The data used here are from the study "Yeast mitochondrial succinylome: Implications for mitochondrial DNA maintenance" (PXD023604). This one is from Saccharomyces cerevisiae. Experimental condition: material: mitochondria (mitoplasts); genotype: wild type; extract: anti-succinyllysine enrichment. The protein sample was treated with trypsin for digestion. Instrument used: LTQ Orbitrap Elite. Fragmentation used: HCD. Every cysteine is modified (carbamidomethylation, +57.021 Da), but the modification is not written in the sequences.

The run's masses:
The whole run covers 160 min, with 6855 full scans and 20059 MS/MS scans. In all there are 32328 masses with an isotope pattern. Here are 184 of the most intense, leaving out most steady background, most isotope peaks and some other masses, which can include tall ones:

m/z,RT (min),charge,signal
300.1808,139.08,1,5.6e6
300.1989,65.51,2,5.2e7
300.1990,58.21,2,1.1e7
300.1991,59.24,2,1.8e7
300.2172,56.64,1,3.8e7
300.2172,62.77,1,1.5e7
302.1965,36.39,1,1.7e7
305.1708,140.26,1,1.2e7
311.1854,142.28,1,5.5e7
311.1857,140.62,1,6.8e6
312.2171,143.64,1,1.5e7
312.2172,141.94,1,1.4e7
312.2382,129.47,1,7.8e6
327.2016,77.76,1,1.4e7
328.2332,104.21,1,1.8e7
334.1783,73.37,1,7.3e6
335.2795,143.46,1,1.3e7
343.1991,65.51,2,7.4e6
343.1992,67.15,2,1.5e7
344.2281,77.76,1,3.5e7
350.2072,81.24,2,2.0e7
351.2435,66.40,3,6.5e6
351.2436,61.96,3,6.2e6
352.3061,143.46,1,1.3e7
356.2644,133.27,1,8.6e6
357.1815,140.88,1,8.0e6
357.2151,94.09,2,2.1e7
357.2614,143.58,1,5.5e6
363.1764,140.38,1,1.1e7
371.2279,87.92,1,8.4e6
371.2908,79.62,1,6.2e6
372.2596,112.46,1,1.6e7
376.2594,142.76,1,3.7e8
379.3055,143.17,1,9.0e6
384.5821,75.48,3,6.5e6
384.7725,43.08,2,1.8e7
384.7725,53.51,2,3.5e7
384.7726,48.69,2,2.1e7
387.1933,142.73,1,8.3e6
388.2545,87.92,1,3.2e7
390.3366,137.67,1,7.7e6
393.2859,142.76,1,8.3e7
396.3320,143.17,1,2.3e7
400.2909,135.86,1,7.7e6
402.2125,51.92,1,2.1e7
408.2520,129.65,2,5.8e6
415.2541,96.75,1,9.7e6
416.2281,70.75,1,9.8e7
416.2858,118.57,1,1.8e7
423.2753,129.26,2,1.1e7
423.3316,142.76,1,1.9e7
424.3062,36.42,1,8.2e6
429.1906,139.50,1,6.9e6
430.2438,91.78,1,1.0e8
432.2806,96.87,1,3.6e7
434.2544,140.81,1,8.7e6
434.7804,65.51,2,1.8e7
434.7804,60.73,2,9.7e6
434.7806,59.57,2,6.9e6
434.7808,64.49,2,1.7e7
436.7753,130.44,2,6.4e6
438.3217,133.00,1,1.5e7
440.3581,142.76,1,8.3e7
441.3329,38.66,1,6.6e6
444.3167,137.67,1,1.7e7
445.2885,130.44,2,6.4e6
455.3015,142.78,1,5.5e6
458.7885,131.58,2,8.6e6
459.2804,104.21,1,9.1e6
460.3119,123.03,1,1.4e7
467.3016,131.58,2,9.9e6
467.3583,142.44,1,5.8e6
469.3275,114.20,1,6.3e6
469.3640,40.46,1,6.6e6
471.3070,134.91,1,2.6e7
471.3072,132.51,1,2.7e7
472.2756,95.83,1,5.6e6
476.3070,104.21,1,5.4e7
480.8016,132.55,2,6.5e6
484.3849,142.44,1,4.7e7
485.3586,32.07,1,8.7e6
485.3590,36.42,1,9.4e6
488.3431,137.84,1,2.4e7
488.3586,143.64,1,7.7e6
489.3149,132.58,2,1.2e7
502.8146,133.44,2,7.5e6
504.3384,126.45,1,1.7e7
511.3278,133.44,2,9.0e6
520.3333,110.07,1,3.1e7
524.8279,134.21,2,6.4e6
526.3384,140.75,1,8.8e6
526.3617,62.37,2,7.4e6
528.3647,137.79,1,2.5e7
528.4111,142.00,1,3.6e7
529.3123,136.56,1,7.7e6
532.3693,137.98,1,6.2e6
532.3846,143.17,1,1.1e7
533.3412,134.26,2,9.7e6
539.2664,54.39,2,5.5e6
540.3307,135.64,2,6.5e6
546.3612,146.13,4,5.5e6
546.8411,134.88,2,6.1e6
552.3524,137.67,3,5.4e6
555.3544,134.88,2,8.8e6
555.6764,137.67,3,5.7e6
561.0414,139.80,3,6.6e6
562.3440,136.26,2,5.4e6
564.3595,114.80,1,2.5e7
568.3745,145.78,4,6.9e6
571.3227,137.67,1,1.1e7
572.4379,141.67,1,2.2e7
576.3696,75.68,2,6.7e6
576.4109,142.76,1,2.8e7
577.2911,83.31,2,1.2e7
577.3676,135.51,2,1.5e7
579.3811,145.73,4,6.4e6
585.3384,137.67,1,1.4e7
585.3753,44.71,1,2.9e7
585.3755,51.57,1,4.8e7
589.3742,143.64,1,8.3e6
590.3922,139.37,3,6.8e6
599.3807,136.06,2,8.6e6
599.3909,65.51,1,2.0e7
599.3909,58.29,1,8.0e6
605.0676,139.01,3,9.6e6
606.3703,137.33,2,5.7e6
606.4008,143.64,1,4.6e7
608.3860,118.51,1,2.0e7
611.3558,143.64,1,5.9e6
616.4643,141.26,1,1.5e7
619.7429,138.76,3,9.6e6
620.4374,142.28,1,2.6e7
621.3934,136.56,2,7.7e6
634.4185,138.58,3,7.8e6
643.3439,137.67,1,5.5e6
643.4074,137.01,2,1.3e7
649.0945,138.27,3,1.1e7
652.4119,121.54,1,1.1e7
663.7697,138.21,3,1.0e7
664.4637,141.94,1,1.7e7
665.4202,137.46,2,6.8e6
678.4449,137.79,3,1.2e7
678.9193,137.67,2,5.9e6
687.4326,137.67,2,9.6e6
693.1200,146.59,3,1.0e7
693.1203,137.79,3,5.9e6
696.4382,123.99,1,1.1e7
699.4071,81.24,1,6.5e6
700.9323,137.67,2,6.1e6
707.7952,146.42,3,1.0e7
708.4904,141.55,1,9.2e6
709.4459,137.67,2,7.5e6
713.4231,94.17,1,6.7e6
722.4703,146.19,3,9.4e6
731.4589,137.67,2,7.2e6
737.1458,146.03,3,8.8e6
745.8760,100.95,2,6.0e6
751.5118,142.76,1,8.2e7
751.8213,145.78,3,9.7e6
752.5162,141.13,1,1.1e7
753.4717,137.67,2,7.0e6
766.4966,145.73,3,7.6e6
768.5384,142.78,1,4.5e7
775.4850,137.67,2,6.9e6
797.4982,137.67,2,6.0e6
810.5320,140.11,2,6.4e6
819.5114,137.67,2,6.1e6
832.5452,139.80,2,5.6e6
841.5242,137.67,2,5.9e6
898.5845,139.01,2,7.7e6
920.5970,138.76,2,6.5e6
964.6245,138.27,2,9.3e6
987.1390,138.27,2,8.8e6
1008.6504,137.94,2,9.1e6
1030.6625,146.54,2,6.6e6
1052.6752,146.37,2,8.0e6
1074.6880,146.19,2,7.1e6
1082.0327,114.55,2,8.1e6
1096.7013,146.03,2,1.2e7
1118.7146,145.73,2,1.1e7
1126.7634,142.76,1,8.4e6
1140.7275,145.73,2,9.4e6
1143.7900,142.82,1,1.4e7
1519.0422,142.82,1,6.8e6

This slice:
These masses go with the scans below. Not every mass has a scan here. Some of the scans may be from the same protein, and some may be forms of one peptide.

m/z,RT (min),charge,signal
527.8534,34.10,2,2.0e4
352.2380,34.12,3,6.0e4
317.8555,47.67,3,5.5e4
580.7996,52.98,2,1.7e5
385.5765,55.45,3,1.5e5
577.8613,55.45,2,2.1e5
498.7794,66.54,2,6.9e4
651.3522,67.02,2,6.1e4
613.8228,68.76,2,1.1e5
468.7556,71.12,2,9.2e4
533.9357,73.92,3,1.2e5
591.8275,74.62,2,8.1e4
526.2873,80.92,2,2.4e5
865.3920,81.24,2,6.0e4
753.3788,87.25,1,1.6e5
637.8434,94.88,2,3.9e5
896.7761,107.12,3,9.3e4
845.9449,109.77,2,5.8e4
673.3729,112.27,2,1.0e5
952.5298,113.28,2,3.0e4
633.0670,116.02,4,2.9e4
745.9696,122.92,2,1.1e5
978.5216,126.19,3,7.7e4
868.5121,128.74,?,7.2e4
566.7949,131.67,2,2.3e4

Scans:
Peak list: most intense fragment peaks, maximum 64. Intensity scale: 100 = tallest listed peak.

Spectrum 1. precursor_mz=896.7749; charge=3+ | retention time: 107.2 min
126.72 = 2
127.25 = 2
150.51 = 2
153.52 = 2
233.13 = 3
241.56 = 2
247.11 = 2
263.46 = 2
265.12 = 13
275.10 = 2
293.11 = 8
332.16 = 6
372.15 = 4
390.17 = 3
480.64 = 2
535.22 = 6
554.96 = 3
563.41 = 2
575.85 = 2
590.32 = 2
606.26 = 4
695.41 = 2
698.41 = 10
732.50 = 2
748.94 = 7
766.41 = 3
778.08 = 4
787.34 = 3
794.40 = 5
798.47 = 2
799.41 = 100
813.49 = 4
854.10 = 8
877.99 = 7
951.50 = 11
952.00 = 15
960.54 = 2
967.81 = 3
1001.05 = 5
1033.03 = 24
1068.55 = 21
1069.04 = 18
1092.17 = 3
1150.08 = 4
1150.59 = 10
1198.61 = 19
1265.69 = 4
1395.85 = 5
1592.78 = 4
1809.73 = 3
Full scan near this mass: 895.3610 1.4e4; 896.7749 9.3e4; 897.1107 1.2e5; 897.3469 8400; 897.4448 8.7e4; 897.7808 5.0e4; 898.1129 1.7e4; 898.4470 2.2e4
Candidate sequences:
1. EYPYAYM[+15.9949]EETPGSK[+100.0160]IKPQTVIK 50%
2. EYPYAYM[+15.9949]EETPGSKIK[+100.0160]PQTVIK 20%
3. EYPYAYM[+15.9949]EETPGSKIKPQTVIK[+100.0160] 15%
The fragments leave the site open.
From: Acetolactate synthase catalytic subunit, mitochondrial (ILV2, P07342)
Labelled peaks (first sequence): 799.41 is y20³⁺, 1033.03 is y17²⁺, 1068.55 is y18²⁺, 1198.61 is y20²⁺, 952.00 is y16²⁺+i, 265.12 is a2, 951.50 is y16²⁺, 698.41 is y12²⁺, 1150.59 is y19²⁺+i, 293.11 is b2, 877.99 is y15²⁺, 748.94 is y13²⁺, 535.22 is b4-H2O, 332.16 is PYA internal, 1395.85 is y12, 1150.08 is y19²⁺, 606.26 is b5-H2O, 372.15 is b3-H2O, 787.34 is b6, 390.17 is b3, 275.10 is b2-H2O

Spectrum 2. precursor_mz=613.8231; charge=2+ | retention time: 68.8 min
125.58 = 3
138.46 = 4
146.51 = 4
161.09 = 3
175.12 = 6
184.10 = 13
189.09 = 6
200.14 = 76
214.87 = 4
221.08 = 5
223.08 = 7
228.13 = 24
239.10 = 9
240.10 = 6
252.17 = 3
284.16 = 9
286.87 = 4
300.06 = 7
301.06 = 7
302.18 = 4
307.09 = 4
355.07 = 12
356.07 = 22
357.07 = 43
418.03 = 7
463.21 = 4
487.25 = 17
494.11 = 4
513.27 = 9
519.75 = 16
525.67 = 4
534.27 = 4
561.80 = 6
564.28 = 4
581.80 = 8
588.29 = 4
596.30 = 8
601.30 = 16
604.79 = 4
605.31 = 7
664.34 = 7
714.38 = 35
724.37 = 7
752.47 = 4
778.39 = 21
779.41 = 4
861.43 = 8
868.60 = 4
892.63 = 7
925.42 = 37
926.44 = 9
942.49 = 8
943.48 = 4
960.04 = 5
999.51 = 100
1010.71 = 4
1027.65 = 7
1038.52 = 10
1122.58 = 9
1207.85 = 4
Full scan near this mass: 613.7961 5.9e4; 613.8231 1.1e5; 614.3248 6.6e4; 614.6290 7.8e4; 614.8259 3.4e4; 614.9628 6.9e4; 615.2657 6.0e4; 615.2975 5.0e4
Candidate sequences:
1. NIGK[+100.0160]INPNEK 99%
From: Altered inheritance of mitochondria protein 9, mitochondrial (AIM9, P40053)
Labelled peaks: 999.51 is y8, 200.14 is a2, 714.38 is y6, 228.13 is b2, 487.25 is y4, 601.30 is y5, 513.27 is b4, 942.49 is y7, 605.31 is precursor-NH3²⁺

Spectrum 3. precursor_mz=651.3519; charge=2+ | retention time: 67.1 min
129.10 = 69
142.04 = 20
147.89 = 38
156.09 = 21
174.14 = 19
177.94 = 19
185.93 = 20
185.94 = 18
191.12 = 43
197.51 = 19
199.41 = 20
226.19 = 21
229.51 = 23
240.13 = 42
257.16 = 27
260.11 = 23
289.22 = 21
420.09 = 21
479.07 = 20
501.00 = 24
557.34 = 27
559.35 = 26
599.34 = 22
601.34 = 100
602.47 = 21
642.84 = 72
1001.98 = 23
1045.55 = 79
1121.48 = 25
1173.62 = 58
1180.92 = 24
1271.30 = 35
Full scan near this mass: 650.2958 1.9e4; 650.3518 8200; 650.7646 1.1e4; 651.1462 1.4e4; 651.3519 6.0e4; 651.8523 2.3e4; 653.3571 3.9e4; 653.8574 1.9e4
Candidate sequences:
1. KQEELDAK[+100.0160]LK 55%
2. KQEELDAKLK[+100.0160] 10%
The fragments leave the site open.
From: Acetolactate synthase catalytic subunit, mitochondrial (ILV2, P07342), if the peptide is right
Labelled peaks (first sequence): 1045.55 is y8, 642.84 is precursor-NH3²⁺, 129.10 is y1-H2O, 1173.62 is y9, 240.13 is b2-NH3, 257.16 is b2, 559.35 is y4

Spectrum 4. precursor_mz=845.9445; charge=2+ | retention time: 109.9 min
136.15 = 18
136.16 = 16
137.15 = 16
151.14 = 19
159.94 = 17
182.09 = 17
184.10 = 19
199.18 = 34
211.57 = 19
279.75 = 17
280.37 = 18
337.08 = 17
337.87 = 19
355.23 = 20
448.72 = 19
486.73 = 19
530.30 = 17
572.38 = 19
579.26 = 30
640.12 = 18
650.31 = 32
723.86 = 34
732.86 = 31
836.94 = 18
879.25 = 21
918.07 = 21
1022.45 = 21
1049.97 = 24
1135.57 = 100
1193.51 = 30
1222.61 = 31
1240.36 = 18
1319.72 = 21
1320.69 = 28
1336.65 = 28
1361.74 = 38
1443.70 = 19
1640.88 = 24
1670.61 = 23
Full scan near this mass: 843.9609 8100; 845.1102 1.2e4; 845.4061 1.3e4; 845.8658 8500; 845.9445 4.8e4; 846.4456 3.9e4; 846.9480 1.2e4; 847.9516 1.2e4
Candidate sequences:
1. ILQNSPQFIAYDGPK 90%
From: Altered inheritance of mitochondria protein 9, mitochondrial (AIM9, P40053)
Labelled peaks: 1135.57 is y10, 723.86 is y13-H2O²⁺, 199.18 is a2, 650.31 is y6, 1222.61 is y11, 732.86 is y13²⁺, 1336.65 is y12, 355.23 is b3, 836.94 is precursor-H2O²⁺

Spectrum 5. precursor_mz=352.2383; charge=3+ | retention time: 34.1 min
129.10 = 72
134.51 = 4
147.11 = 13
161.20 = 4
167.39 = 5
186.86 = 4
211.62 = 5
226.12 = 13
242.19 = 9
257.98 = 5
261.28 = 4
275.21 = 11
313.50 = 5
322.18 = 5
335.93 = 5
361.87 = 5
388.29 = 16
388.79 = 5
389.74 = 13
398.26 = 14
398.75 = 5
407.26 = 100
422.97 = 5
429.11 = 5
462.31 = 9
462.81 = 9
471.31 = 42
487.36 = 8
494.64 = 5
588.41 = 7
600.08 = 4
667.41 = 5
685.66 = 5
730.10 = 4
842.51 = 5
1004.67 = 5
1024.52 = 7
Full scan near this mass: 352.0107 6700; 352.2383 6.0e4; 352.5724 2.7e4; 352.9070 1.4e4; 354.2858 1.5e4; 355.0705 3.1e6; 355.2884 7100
Candidate sequences:
1. IKPQTVIKK 99%
From: Acetolactate synthase catalytic subunit, mitochondrial (ILV2, P07342)
Labelled peaks: 407.26 is y7²⁺, 129.10 is y1-H2O, 471.31 is y8²⁺, 388.29 is y3, 398.26 is y7-H2O²⁺, 226.12 is PQ internal, 147.11 is y1, 275.21 is y2, 242.19 is b2, 462.81 is y8-H2O²⁺+i, 462.31 is y8-H2O²⁺, 487.36 is y4, 588.41 is y5, 667.41 is b6, 398.75 is y7-NH3²⁺

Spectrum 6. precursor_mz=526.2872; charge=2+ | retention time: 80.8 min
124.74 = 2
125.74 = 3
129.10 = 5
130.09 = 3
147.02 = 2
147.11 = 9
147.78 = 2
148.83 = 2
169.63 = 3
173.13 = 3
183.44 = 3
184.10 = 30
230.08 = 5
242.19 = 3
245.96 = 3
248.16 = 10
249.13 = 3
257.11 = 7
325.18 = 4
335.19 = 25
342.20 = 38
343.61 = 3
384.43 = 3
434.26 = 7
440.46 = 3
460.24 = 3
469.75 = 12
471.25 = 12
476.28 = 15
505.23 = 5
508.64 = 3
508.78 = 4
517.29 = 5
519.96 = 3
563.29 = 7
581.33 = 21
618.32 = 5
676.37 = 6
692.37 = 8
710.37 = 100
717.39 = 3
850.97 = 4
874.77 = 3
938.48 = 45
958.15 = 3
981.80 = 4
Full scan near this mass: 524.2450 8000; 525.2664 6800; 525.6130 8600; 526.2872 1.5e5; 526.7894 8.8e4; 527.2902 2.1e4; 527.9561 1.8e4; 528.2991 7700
Candidate sequences:
1. LK[+100.0160]EFVSTK 99%
From: Acetolactate synthase catalytic subunit, mitochondrial (ILV2, P07342)
Labelled peaks: 710.37 is y6, 938.48 is y7, 342.20 is b2, 335.19 is y3, 581.33 is y5, 471.25 is b3, 469.75 is y7²⁺, 248.16 is y2, 147.11 is y1, 692.37 is y6-H2O, 434.26 is y4, 505.23 is K[+100.0160]EF internal, 618.32 is b4, 129.10 is y1-H2O, 517.29 is precursor-H2O²⁺, 325.18 is b2-NH3, 130.09 is y1-NH3, 717.39 is b5

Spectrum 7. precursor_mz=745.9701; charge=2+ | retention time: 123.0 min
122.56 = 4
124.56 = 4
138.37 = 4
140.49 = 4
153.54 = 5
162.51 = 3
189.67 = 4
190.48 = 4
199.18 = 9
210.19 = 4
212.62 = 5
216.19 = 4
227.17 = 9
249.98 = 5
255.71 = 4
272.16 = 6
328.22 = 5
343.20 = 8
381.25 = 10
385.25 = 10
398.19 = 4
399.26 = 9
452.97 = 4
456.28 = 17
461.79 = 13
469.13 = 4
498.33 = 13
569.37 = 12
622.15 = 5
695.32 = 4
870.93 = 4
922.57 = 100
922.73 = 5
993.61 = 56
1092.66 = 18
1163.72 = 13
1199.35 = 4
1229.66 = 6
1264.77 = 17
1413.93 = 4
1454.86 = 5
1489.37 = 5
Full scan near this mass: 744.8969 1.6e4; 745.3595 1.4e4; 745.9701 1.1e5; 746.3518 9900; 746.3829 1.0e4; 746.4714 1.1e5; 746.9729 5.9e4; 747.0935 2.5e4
Candidate sequences:
1. LITAVAPPVK[+100.0160]LLR 90%
From: Altered inheritance of mitochondria protein 9, mitochondrial (AIM9, P40053)
Labelled peaks: 922.57 is y7, 993.61 is y8, 1264.77 is y11, 498.33 is b5, 1163.72 is y10, 461.79 is y7²⁺, 569.37 is b6, 381.25 is b4-H2O, 385.25 is ITAV internal, 399.26 is b4, 199.18 is a2, 227.17 is b2, 343.20 is TAVA internal, 272.16 is TAV internal, 328.22 is b3

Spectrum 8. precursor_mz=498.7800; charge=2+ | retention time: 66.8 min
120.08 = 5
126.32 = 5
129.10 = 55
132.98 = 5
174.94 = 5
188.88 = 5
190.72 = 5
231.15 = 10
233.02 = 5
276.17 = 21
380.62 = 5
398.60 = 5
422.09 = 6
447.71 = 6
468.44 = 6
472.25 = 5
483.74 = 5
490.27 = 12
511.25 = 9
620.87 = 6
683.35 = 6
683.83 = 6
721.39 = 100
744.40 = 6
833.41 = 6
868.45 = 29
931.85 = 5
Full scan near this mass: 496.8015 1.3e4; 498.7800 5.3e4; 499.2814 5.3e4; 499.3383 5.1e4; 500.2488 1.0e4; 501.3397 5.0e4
Candidate sequences:
1. KFPLNYSK 70%
From: Altered inheritance of mitochondria protein 9, mitochondrial (AIM9, P40053), if the peptide is right
Labelled peaks: 721.39 is y6, 129.10 is y1-H2O, 868.45 is y7, 276.17 is b2, 490.27 is precursor-NH3²⁺, 511.25 is y4, 833.41 is b7-NH3, 472.25 is FPLN internal, 120.08 is imm F

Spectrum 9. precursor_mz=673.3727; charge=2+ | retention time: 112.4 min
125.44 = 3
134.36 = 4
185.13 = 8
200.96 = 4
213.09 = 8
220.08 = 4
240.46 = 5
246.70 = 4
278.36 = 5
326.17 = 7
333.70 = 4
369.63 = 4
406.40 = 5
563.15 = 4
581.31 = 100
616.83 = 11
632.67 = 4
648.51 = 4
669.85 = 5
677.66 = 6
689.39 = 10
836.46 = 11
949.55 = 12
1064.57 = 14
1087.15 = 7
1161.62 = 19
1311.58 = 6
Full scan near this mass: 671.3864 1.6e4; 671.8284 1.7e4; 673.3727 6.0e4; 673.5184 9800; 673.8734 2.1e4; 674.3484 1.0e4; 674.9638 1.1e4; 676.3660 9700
Candidate sequences:
1. IAPDLFNVK[+100.0160]TK 55%
2. IAPDLFNVKTK[+100.0160] 45%
The fragments leave the site open.
From: Altered inheritance of mitochondria protein 9, mitochondrial (AIM9, P40053)
Labelled peaks (first sequence): 581.31 is y9²⁺, 1161.62 is y9, 1064.57 is y8, 949.55 is y7, 616.83 is y10²⁺, 836.46 is y6, 689.39 is y5, 213.09 is PD internal, 185.13 is b2, 326.17 is PDL internal

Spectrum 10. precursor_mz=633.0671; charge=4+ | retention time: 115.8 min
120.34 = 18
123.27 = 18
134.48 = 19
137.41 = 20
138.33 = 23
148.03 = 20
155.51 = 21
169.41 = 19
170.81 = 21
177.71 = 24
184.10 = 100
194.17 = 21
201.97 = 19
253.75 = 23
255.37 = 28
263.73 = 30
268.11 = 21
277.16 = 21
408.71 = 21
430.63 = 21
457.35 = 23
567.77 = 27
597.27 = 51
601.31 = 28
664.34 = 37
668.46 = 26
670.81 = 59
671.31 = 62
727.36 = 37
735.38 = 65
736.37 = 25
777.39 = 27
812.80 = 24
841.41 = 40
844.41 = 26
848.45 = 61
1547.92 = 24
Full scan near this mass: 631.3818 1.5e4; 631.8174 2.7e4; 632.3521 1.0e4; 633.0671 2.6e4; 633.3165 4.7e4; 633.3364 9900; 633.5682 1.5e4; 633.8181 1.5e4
Candidate sequences:
1. YSHTHQLNPDFIK[+100.0160]LAEAM[+15.9949]GLK 90%
From: Acetolactate synthase catalytic subunit, mitochondrial (ILV2, P07342)
Labelled peaks: 735.38 is y7, 671.31 is b11²⁺+i, 848.45 is y8, 670.81 is b11²⁺, 597.27 is b10²⁺, 841.41 is b13²⁺, 664.34 is y6, 727.36 is b12²⁺

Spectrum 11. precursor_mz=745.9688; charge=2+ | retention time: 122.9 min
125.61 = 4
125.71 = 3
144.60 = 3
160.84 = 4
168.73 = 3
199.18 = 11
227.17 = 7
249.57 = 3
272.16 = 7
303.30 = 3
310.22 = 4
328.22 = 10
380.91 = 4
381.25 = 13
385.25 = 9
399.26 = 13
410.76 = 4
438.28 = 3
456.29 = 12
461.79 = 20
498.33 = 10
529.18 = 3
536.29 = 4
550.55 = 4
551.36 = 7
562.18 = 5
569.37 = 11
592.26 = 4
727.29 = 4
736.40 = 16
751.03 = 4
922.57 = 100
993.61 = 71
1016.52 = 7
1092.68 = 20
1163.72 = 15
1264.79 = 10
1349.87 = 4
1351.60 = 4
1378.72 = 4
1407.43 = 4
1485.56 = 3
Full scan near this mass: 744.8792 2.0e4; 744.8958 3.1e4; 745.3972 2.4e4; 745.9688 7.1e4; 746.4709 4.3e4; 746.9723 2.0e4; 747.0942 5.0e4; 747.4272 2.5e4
Same precursor as scan 7 and at about the same time. Recurring here: scan 7's b4, b5, b6, y7, y7²⁺, y8, y10 and y11.
Candidate sequences:
1. LITAVAPPVK[+100.0160]LLR 90%
From: Altered inheritance of mitochondria protein 9, mitochondrial (AIM9, P40053)
Labelled peaks: 922.57 is y7, 993.61 is y8, 1092.68 is y9, 461.79 is y7²⁺, 1163.72 is y10, 381.25 is b4-H2O, 399.26 is b4, 199.18 is a2, 569.37 is b6, 1264.79 is y11, 498.33 is b5, 328.22 is b3, 385.25 is ITAV internal, 227.17 is b2, 551.36 is b6-H2O, 272.16 is TAV internal, 310.22 is b3-H2O

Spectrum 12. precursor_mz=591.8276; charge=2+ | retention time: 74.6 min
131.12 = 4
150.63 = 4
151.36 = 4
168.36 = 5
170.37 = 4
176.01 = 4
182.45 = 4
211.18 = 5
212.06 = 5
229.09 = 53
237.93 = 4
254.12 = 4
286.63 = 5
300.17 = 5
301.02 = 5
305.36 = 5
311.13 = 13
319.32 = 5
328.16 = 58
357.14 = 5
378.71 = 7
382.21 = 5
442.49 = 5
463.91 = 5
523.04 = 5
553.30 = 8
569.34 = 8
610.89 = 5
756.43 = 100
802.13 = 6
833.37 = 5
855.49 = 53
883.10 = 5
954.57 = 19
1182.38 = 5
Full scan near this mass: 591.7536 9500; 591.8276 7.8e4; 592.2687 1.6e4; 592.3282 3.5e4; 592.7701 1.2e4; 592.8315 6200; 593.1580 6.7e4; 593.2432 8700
Candidate sequences:
1. NNVVPK[+100.0160]NIGK 30%
2. NNVVPKNIGK[+100.0160] 10%
The fragments leave the site open.
From: Altered inheritance of mitochondria protein 9, mitochondrial (AIM9, P40053), if the peptide is right
Labelled peaks (first sequence): 756.43 is y6, 328.16 is b3, 229.09 is b2, 855.49 is y7, 954.57 is y8, 311.13 is b3-NH3, 553.30 is PK[+100.0160]NI internal, 378.71 is y6²⁺, 212.06 is b2-NH3, 300.17 is a3

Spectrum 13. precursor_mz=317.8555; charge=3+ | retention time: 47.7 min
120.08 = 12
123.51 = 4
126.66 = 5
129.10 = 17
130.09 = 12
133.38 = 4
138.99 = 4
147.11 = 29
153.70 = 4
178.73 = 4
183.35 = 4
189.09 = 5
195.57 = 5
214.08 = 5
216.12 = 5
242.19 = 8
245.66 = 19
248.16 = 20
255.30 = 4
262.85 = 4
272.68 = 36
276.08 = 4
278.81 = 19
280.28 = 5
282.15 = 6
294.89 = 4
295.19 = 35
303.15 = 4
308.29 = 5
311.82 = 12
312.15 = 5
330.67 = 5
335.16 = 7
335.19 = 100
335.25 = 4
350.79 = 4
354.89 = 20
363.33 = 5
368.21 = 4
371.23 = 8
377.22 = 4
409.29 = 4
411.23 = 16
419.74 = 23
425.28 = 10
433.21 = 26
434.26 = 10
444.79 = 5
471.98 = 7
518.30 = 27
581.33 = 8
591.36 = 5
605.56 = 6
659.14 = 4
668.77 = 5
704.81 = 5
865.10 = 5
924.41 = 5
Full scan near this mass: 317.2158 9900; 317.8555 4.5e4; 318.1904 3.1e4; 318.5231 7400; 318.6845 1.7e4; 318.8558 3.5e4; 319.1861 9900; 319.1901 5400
Against scan 6, the neutral mass is about 100.02 Da lighter. Shared peaks include that scan's y1, y2, y3, y4 and y5. Shifted by that mass, divided by the ion's charge: scan 6's b2 to 242.19, b3 to 371.23, b4 to 518.30, y7²⁺ to 419.74.
Candidate sequences:
1. LKEFVSTK 99%
From: Acetolactate synthase catalytic subunit, mitochondrial (ILV2, P07342)
Labelled peaks: 335.19 is y3, 147.11 is y1, 518.30 is b4, 419.74 is y7²⁺, 248.16 is y2, 129.10 is y1-H2O, 411.23 is y7-NH3²⁺, 120.08 is imm F, 130.09 is y1-NH3, 434.26 is y4, 242.19 is b2, 371.23 is b3, 581.33 is y5, 189.09 is ST internal

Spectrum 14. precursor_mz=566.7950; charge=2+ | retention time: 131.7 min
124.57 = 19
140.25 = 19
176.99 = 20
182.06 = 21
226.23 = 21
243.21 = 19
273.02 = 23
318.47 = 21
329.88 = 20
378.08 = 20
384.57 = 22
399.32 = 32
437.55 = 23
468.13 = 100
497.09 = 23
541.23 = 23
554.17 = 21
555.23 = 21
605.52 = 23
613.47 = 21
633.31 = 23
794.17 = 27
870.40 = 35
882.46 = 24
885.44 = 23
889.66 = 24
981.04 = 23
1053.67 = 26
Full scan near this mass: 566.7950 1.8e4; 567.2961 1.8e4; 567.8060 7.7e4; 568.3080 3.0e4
Candidate sequences: no confident match

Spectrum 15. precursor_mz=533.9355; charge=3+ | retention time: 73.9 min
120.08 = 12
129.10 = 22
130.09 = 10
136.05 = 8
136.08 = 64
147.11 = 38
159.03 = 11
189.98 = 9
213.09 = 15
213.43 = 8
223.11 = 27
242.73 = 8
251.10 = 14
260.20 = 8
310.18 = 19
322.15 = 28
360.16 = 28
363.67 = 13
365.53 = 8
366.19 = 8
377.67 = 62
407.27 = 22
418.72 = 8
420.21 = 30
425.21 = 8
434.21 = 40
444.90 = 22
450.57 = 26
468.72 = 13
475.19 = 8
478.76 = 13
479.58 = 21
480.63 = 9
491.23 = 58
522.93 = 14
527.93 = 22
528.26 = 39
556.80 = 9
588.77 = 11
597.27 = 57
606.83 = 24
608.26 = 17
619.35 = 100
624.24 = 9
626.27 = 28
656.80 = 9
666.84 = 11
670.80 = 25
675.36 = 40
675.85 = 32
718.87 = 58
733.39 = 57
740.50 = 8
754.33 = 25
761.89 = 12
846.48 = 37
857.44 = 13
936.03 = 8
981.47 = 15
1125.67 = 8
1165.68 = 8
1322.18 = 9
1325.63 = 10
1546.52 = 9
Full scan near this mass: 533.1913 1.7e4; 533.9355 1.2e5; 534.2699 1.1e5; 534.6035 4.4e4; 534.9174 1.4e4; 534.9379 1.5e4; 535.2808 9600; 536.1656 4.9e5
Candidate sequences:
1. YSHTHQLNPDFIK 99%
From: Acetolactate synthase catalytic subunit, mitochondrial (ILV2, P07342)
Labelled peaks: 619.35 is y5, 136.08 is imm Y, 377.67 is b6²⁺, 718.87 is y12²⁺, 491.23 is b8²⁺, 597.27 is b10²⁺, 733.39 is y6, 675.36 is y11²⁺, 434.21 is b7²⁺, 528.26 is precursor-NH3³⁺, 147.11 is y1, 846.48 is y7, 360.16 is PDF internal, 626.27 is b5, 223.11 is a2, 450.57 is y11³⁺, 754.33 is b6, 670.80 is b11²⁺, 606.83 is y10²⁺, 527.93 is precursor-H2O³⁺, 129.10 is y1-H2O, 407.27 is y3, 479.58 is y12³⁺, 310.18 is y5²⁺, 608.26 is b5-H2O, 213.09 is PD internal, 251.10 is b2, 478.76 is y8-H2O²⁺, 120.08 is imm F, 666.84 is y11-NH3²⁺, 130.09 is y1-NH3, 425.21 is b7-H2O²⁺, 260.20 is y2

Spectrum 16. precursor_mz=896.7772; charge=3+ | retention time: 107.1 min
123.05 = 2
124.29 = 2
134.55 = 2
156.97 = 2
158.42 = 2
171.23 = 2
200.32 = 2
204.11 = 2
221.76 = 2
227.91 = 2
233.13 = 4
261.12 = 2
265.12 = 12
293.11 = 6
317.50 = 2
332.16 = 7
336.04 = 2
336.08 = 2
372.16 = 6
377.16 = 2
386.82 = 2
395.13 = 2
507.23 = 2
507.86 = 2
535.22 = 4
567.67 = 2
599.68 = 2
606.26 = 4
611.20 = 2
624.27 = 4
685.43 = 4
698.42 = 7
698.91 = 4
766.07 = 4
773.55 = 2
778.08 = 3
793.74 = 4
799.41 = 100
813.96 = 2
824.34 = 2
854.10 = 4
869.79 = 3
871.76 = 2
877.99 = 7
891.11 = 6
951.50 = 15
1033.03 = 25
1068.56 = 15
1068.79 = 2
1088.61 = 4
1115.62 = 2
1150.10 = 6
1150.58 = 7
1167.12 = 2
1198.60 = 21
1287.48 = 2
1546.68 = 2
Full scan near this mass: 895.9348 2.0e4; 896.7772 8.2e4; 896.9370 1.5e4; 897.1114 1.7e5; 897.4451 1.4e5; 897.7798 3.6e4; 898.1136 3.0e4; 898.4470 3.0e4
Candidate sequences:
1. EYPYAYM[+15.9949]EETPGSK[+100.0160]IKPQTVIK 60%
2. EYPYAYM[+15.9949]EETPGSKIK[+100.0160]PQTVIK 20%
3. EYPYAYM[+15.9949]EETPGSKIKPQTVIK[+100.0160] 10%
The fragments leave the site open.
From: Acetolactate synthase catalytic subunit, mitochondrial (ILV2, P07342)
Labelled peaks (first sequence): 799.41 is y20³⁺, 1033.03 is y17²⁺, 1198.60 is y20²⁺, 1068.56 is y18²⁺, 951.50 is y16²⁺, 265.12 is a2, 877.99 is y15²⁺, 698.42 is y12²⁺, 372.16 is b3-H2O, 293.11 is b2, 891.11 is precursor-NH3³⁺, 1150.10 is y19²⁺, 624.27 is b5, 606.26 is b5-H2O, 535.22 is b4-H2O, 233.13 is YP-CO internal, 685.43 is y6, 261.12 is YP internal

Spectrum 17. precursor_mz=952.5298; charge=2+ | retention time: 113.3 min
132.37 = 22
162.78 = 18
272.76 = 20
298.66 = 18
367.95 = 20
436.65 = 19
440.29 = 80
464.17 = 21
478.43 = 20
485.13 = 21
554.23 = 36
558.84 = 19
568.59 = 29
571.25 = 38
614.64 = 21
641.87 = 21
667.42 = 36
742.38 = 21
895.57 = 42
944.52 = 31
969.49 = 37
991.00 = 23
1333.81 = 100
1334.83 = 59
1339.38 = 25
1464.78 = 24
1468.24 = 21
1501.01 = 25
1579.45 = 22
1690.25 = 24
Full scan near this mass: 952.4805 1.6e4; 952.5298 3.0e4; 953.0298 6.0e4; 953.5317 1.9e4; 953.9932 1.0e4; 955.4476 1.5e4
Candidate sequences:
1. LNDNNPK[+100.0160]LITAVAPPVK 60%
From: Altered inheritance of mitochondria protein 9, mitochondrial (AIM9, P40053), if the peptide is right
Labelled peaks: 1333.81 is y12, 440.29 is y4, 895.57 is y9, 571.25 is b5, 1464.78 is b13

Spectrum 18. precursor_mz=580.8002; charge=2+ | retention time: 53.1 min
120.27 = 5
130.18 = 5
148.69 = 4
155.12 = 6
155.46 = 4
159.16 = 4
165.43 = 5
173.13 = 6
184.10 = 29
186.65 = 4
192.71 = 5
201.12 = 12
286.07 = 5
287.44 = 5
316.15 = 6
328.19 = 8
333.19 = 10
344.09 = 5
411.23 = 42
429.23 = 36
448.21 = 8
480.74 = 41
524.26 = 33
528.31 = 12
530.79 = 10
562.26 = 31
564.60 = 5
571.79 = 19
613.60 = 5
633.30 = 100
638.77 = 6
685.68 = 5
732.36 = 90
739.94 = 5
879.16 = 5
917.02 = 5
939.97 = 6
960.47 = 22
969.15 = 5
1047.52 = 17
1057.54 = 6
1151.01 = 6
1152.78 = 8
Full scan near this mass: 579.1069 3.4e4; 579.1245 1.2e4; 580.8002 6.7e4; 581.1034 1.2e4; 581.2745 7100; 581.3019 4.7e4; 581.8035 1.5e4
Candidate sequences:
1. LSK[+100.0160]VANDTGR 99%
From: Acetolactate synthase catalytic subunit, mitochondrial (ILV2, P07342)
Labelled peaks: 633.30 is y6, 732.36 is y7, 411.23 is b3-H2O, 480.74 is y8²⁺, 429.23 is b3, 524.26 is y9²⁺, 562.26 is y5, 960.47 is y8, 571.79 is precursor-H2O²⁺, 528.31 is b4, 201.12 is b2, 333.19 is y3, 328.19 is K[+100.0160]V internal, 448.21 is y4, 316.15 is SK[+100.0160] internal, 173.13 is a2

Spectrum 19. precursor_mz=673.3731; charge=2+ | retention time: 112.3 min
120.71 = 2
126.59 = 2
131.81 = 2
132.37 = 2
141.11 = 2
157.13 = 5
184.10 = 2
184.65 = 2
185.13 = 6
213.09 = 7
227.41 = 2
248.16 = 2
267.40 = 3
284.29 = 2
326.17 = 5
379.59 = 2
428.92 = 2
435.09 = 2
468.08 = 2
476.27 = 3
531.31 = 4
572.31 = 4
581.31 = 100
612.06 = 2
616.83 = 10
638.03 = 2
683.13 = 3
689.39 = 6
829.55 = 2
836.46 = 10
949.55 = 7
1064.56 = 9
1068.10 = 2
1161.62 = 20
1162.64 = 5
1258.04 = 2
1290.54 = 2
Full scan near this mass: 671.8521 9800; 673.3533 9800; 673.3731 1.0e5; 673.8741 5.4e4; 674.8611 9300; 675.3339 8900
Candidate sequences:
1. IAPDLFNVK[+100.0160]TK 95%
2. IAPDLFNVKTK[+100.0160] 5%
The fragments leave the site open.
From: Altered inheritance of mitochondria protein 9, mitochondrial (AIM9, P40053)
Labelled peaks (first sequence): 581.31 is y9²⁺, 1161.62 is y9, 836.46 is y6, 616.83 is y10²⁺, 1064.56 is y8, 949.55 is y7, 213.09 is PD internal, 689.39 is y5, 185.13 is b2, 157.13 is a2, 326.17 is PDL internal, 572.31 is y9-H2O²⁺, 476.27 is y3, 248.16 is y2

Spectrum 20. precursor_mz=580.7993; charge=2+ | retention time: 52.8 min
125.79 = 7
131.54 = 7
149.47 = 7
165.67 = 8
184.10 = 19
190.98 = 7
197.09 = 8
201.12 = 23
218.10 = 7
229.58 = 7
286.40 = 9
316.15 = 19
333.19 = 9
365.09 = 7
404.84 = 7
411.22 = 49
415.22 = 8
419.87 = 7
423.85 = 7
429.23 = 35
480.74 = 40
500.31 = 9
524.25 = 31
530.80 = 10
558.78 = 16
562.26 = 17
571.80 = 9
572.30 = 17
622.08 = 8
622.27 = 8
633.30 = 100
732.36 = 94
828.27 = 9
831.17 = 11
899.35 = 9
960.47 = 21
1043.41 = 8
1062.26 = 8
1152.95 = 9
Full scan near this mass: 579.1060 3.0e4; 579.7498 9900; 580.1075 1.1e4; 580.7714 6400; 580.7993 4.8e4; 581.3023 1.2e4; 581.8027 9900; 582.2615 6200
The same precursor as scan 18 and at about the same time. Recurring here: that scan's b3, y3, y5, y6, y7, y8, y8²⁺ and y9²⁺.
Candidate sequences:
1. LSK[+100.0160]VANDTGR 99%
From: Acetolactate synthase catalytic subunit, mitochondrial (ILV2, P07342)
Labelled peaks: 633.30 is y6, 732.36 is y7, 411.22 is b3-H2O, 480.74 is y8²⁺, 429.23 is b3, 524.25 is y9²⁺, 201.12 is b2, 960.47 is y8, 316.15 is SK[+100.0160] internal, 562.26 is y5, 333.19 is y3

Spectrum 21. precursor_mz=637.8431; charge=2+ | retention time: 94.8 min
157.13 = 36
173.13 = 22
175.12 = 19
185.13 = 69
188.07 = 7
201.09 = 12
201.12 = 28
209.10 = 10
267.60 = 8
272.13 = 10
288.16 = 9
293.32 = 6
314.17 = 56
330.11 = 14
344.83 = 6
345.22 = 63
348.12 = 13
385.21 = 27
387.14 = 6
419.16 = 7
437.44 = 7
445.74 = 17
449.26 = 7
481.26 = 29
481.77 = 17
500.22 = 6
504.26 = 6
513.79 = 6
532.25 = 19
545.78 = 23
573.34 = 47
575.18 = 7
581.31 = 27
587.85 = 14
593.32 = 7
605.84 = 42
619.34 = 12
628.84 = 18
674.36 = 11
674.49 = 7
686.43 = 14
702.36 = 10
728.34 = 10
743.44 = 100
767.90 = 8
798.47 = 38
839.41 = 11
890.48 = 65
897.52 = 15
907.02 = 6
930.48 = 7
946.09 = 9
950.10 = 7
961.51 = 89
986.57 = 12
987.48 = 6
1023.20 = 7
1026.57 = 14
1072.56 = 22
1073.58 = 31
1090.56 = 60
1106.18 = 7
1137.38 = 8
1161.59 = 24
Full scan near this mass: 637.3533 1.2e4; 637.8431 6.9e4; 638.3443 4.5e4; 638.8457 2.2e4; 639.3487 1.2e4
Candidate sequences:
1. LAEAM[+15.9949]GLK[+100.0160]GLR 99%
From: Acetolactate synthase catalytic subunit, mitochondrial (ILV2, P07342)
Labelled peaks: 743.44 is y6, 961.51 is y8, 185.13 is b2, 890.48 is y7, 345.22 is y3, 1090.56 is y9, 314.17 is b3, 573.34 is y4, 605.84 is precursor-CH4SO²⁺, 157.13 is a2, 481.26 is y8²⁺, 581.31 is y10²⁺, 385.21 is b4, 1161.59 is y10, 545.78 is y9²⁺, 1072.56 is y9-H2O, 175.12 is y1, 532.25 is b5, 628.84 is precursor-H2O²⁺, 445.74 is y7²⁺, 897.52 is y8-CH4SO, 330.11 is EAM[+15.9949]-H2O internal, 686.43 is y5, 348.12 is EAM[+15.9949] internal, 201.09 is AE internal, 674.36 is a7, 272.13 is AEA internal, 702.36 is b7, 930.48 is b8, 449.26 is y8-CH4SO²⁺, 419.16 is AEAM[+15.9949] internal, 513.79 is y9-CH4SO²⁺, 987.48 is b9

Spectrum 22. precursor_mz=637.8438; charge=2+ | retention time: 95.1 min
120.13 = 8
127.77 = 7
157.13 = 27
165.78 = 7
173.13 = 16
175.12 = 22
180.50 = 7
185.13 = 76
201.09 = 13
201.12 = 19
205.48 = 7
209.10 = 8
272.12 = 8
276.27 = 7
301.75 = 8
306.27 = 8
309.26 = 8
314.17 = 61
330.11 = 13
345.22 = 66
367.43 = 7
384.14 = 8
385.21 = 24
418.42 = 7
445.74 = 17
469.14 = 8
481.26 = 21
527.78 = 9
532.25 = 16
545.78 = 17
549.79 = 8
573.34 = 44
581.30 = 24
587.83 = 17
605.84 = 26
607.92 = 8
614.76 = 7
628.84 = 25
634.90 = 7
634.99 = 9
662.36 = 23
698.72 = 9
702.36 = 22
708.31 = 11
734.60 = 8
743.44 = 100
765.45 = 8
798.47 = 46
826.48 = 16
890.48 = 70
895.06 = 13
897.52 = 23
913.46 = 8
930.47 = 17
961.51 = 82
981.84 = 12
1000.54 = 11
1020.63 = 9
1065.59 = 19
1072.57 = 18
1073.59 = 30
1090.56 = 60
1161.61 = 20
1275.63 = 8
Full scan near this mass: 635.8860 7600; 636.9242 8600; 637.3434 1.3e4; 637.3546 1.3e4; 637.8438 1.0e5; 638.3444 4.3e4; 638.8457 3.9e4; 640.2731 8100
The same precursor as scan 21 and at about the same time. Shared peaks include that scan's y7, y7²⁺, y8, y8²⁺, y9, y9²⁺, y10 and y10²⁺.
Candidate sequences:
1. LAEAM[+15.9949]GLK[+100.0160]GLR 99%
From: Acetolactate synthase catalytic subunit, mitochondrial (ILV2, P07342)
Labelled peaks: 743.44 is y6, 961.51 is y8, 185.13 is b2, 890.48 is y7, 345.22 is y3, 314.17 is b3, 1090.56 is y9, 573.34 is y4, 157.13 is a2, 605.84 is precursor-CH4SO²⁺, 628.84 is precursor-H2O²⁺, 385.21 is b4, 581.30 is y10²⁺, 897.52 is y8-CH4SO, 702.36 is b7, 175.12 is y1, 481.26 is y8²⁺, 1161.61 is y10, 445.74 is y7²⁺, 545.78 is y9²⁺, 930.47 is b8, 532.25 is b5, 826.48 is y7-CH4SO, 201.09 is AE internal, 272.12 is AEA internal

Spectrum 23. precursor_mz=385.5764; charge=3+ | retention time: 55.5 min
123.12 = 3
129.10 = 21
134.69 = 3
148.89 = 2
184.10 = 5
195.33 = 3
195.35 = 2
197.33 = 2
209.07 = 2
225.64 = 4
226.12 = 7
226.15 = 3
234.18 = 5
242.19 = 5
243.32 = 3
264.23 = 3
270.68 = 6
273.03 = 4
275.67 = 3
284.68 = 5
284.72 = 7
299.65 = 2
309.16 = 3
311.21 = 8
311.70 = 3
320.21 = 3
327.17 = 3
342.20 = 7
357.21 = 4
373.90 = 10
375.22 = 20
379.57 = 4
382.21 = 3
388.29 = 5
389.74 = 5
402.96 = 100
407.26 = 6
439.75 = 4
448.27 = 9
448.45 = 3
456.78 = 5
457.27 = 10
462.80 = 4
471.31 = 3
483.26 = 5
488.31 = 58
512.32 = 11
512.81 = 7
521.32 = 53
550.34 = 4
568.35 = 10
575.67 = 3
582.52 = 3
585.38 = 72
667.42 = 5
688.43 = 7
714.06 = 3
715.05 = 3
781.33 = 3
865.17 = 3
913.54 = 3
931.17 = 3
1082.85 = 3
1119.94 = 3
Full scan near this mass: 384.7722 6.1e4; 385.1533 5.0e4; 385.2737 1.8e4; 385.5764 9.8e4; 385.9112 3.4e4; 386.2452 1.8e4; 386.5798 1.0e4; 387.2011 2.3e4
Against scan 5, the neutral mass is about 100.01 Da heavier. Shared peaks include that scan's b2 and b6. Shifted by that mass, divided by the ion's charge: scan 5's y2 to 375.22, y3 to 488.31, y5 to 688.43, y7²⁺ to 457.27, y8²⁺ to 521.32.
Candidate sequences:
1. IKPQTVIK[+100.0160]K 98%
From: Acetolactate synthase catalytic subunit, mitochondrial (ILV2, P07342)
Labelled peaks: 488.31 is y3, 521.32 is y8²⁺, 129.10 is y1-H2O, 375.22 is y2, 512.32 is y8-H2O²⁺, 568.35 is b5, 457.27 is y7²⁺, 448.27 is y7-H2O²⁺, 688.43 is y5, 512.81 is y8-NH3²⁺, 667.42 is b6, 284.68 is b5²⁺, 242.19 is b2, 379.57 is precursor-H2O³⁺, 550.34 is b5-H2O, 225.64 is b4-NH3²⁺, 327.17 is PQT internal, 275.67 is b5-H2O²⁺, 913.54 is y7, 309.16 is PQT-H2O internal

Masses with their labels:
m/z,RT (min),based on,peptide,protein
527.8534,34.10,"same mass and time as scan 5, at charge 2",IKPQTVIKK,ILV2
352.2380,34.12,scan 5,IKPQTVIKK,ILV2
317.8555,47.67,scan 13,LKEFVSTK,ILV2
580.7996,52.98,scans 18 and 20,LSK[+100.0160]VANDTGR,ILV2
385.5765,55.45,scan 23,IKPQTVIK[+100.0160]K,ILV2
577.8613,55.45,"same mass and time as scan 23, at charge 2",IKPQTVIK[+100.0160]K,ILV2
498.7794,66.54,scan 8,KFPLNYSK (uncertain),"AIM9, if the peptide is right"
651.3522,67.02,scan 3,KQEELDAK[+100.0160]LK (uncertain),"ILV2, if the peptide is right"
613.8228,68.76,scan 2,NIGK[+100.0160]INPNEK,AIM9
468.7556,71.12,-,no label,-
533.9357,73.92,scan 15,YSHTHQLNPDFIK,ILV2
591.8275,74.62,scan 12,NNVVPK[+100.0160]NIGK (only a guess),"AIM9, if the peptide is right"
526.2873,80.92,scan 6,LK[+100.0160]EFVSTK,ILV2
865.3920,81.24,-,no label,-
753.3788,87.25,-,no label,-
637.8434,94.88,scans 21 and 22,LAEAM[+15.9949]GLK[+100.0160]GLR,ILV2
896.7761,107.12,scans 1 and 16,EYPYAYM[+15.9949]EETPGSK[+100.0160]IKPQTVIK (site uncertain),ILV2
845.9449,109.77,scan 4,ILQNSPQFIAYDGPK,AIM9
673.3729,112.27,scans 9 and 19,IAPDLFNVK[+100.0160]TK (site uncertain),AIM9
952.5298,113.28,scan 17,LNDNNPK[+100.0160]LITAVAPPVK (uncertain),"AIM9, if the peptide is right"
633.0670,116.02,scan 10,YSHTHQLNPDFIK[+100.0160]LAEAM[+15.9949]GLK,ILV2
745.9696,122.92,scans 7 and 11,LITAVAPPVK[+100.0160]LLR,AIM9
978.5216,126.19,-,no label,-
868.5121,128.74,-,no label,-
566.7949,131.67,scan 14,no label,-

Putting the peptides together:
- Scans 1, 5, 6, 10, 13, 15, 16, 18, 20, 21, 22 and 23: 7 peptides of Acetolactate synthase catalytic subunit, mitochondrial (ILV2, P07342). These scans cover residues 457-489, 595-618 and 629-636 of its 687 residues. Scan 3 may belong here too.
- Scans 2, 4, 7, 9, 11 and 19: 4 peptides of Altered inheritance of mitochondria protein 9, mitochondrial (AIM9, P40053). These scans cover residues 129-138, 390-400, 446-460 and 506-518 of its 627 residues. Scans 8, 12 and 17 may belong here too.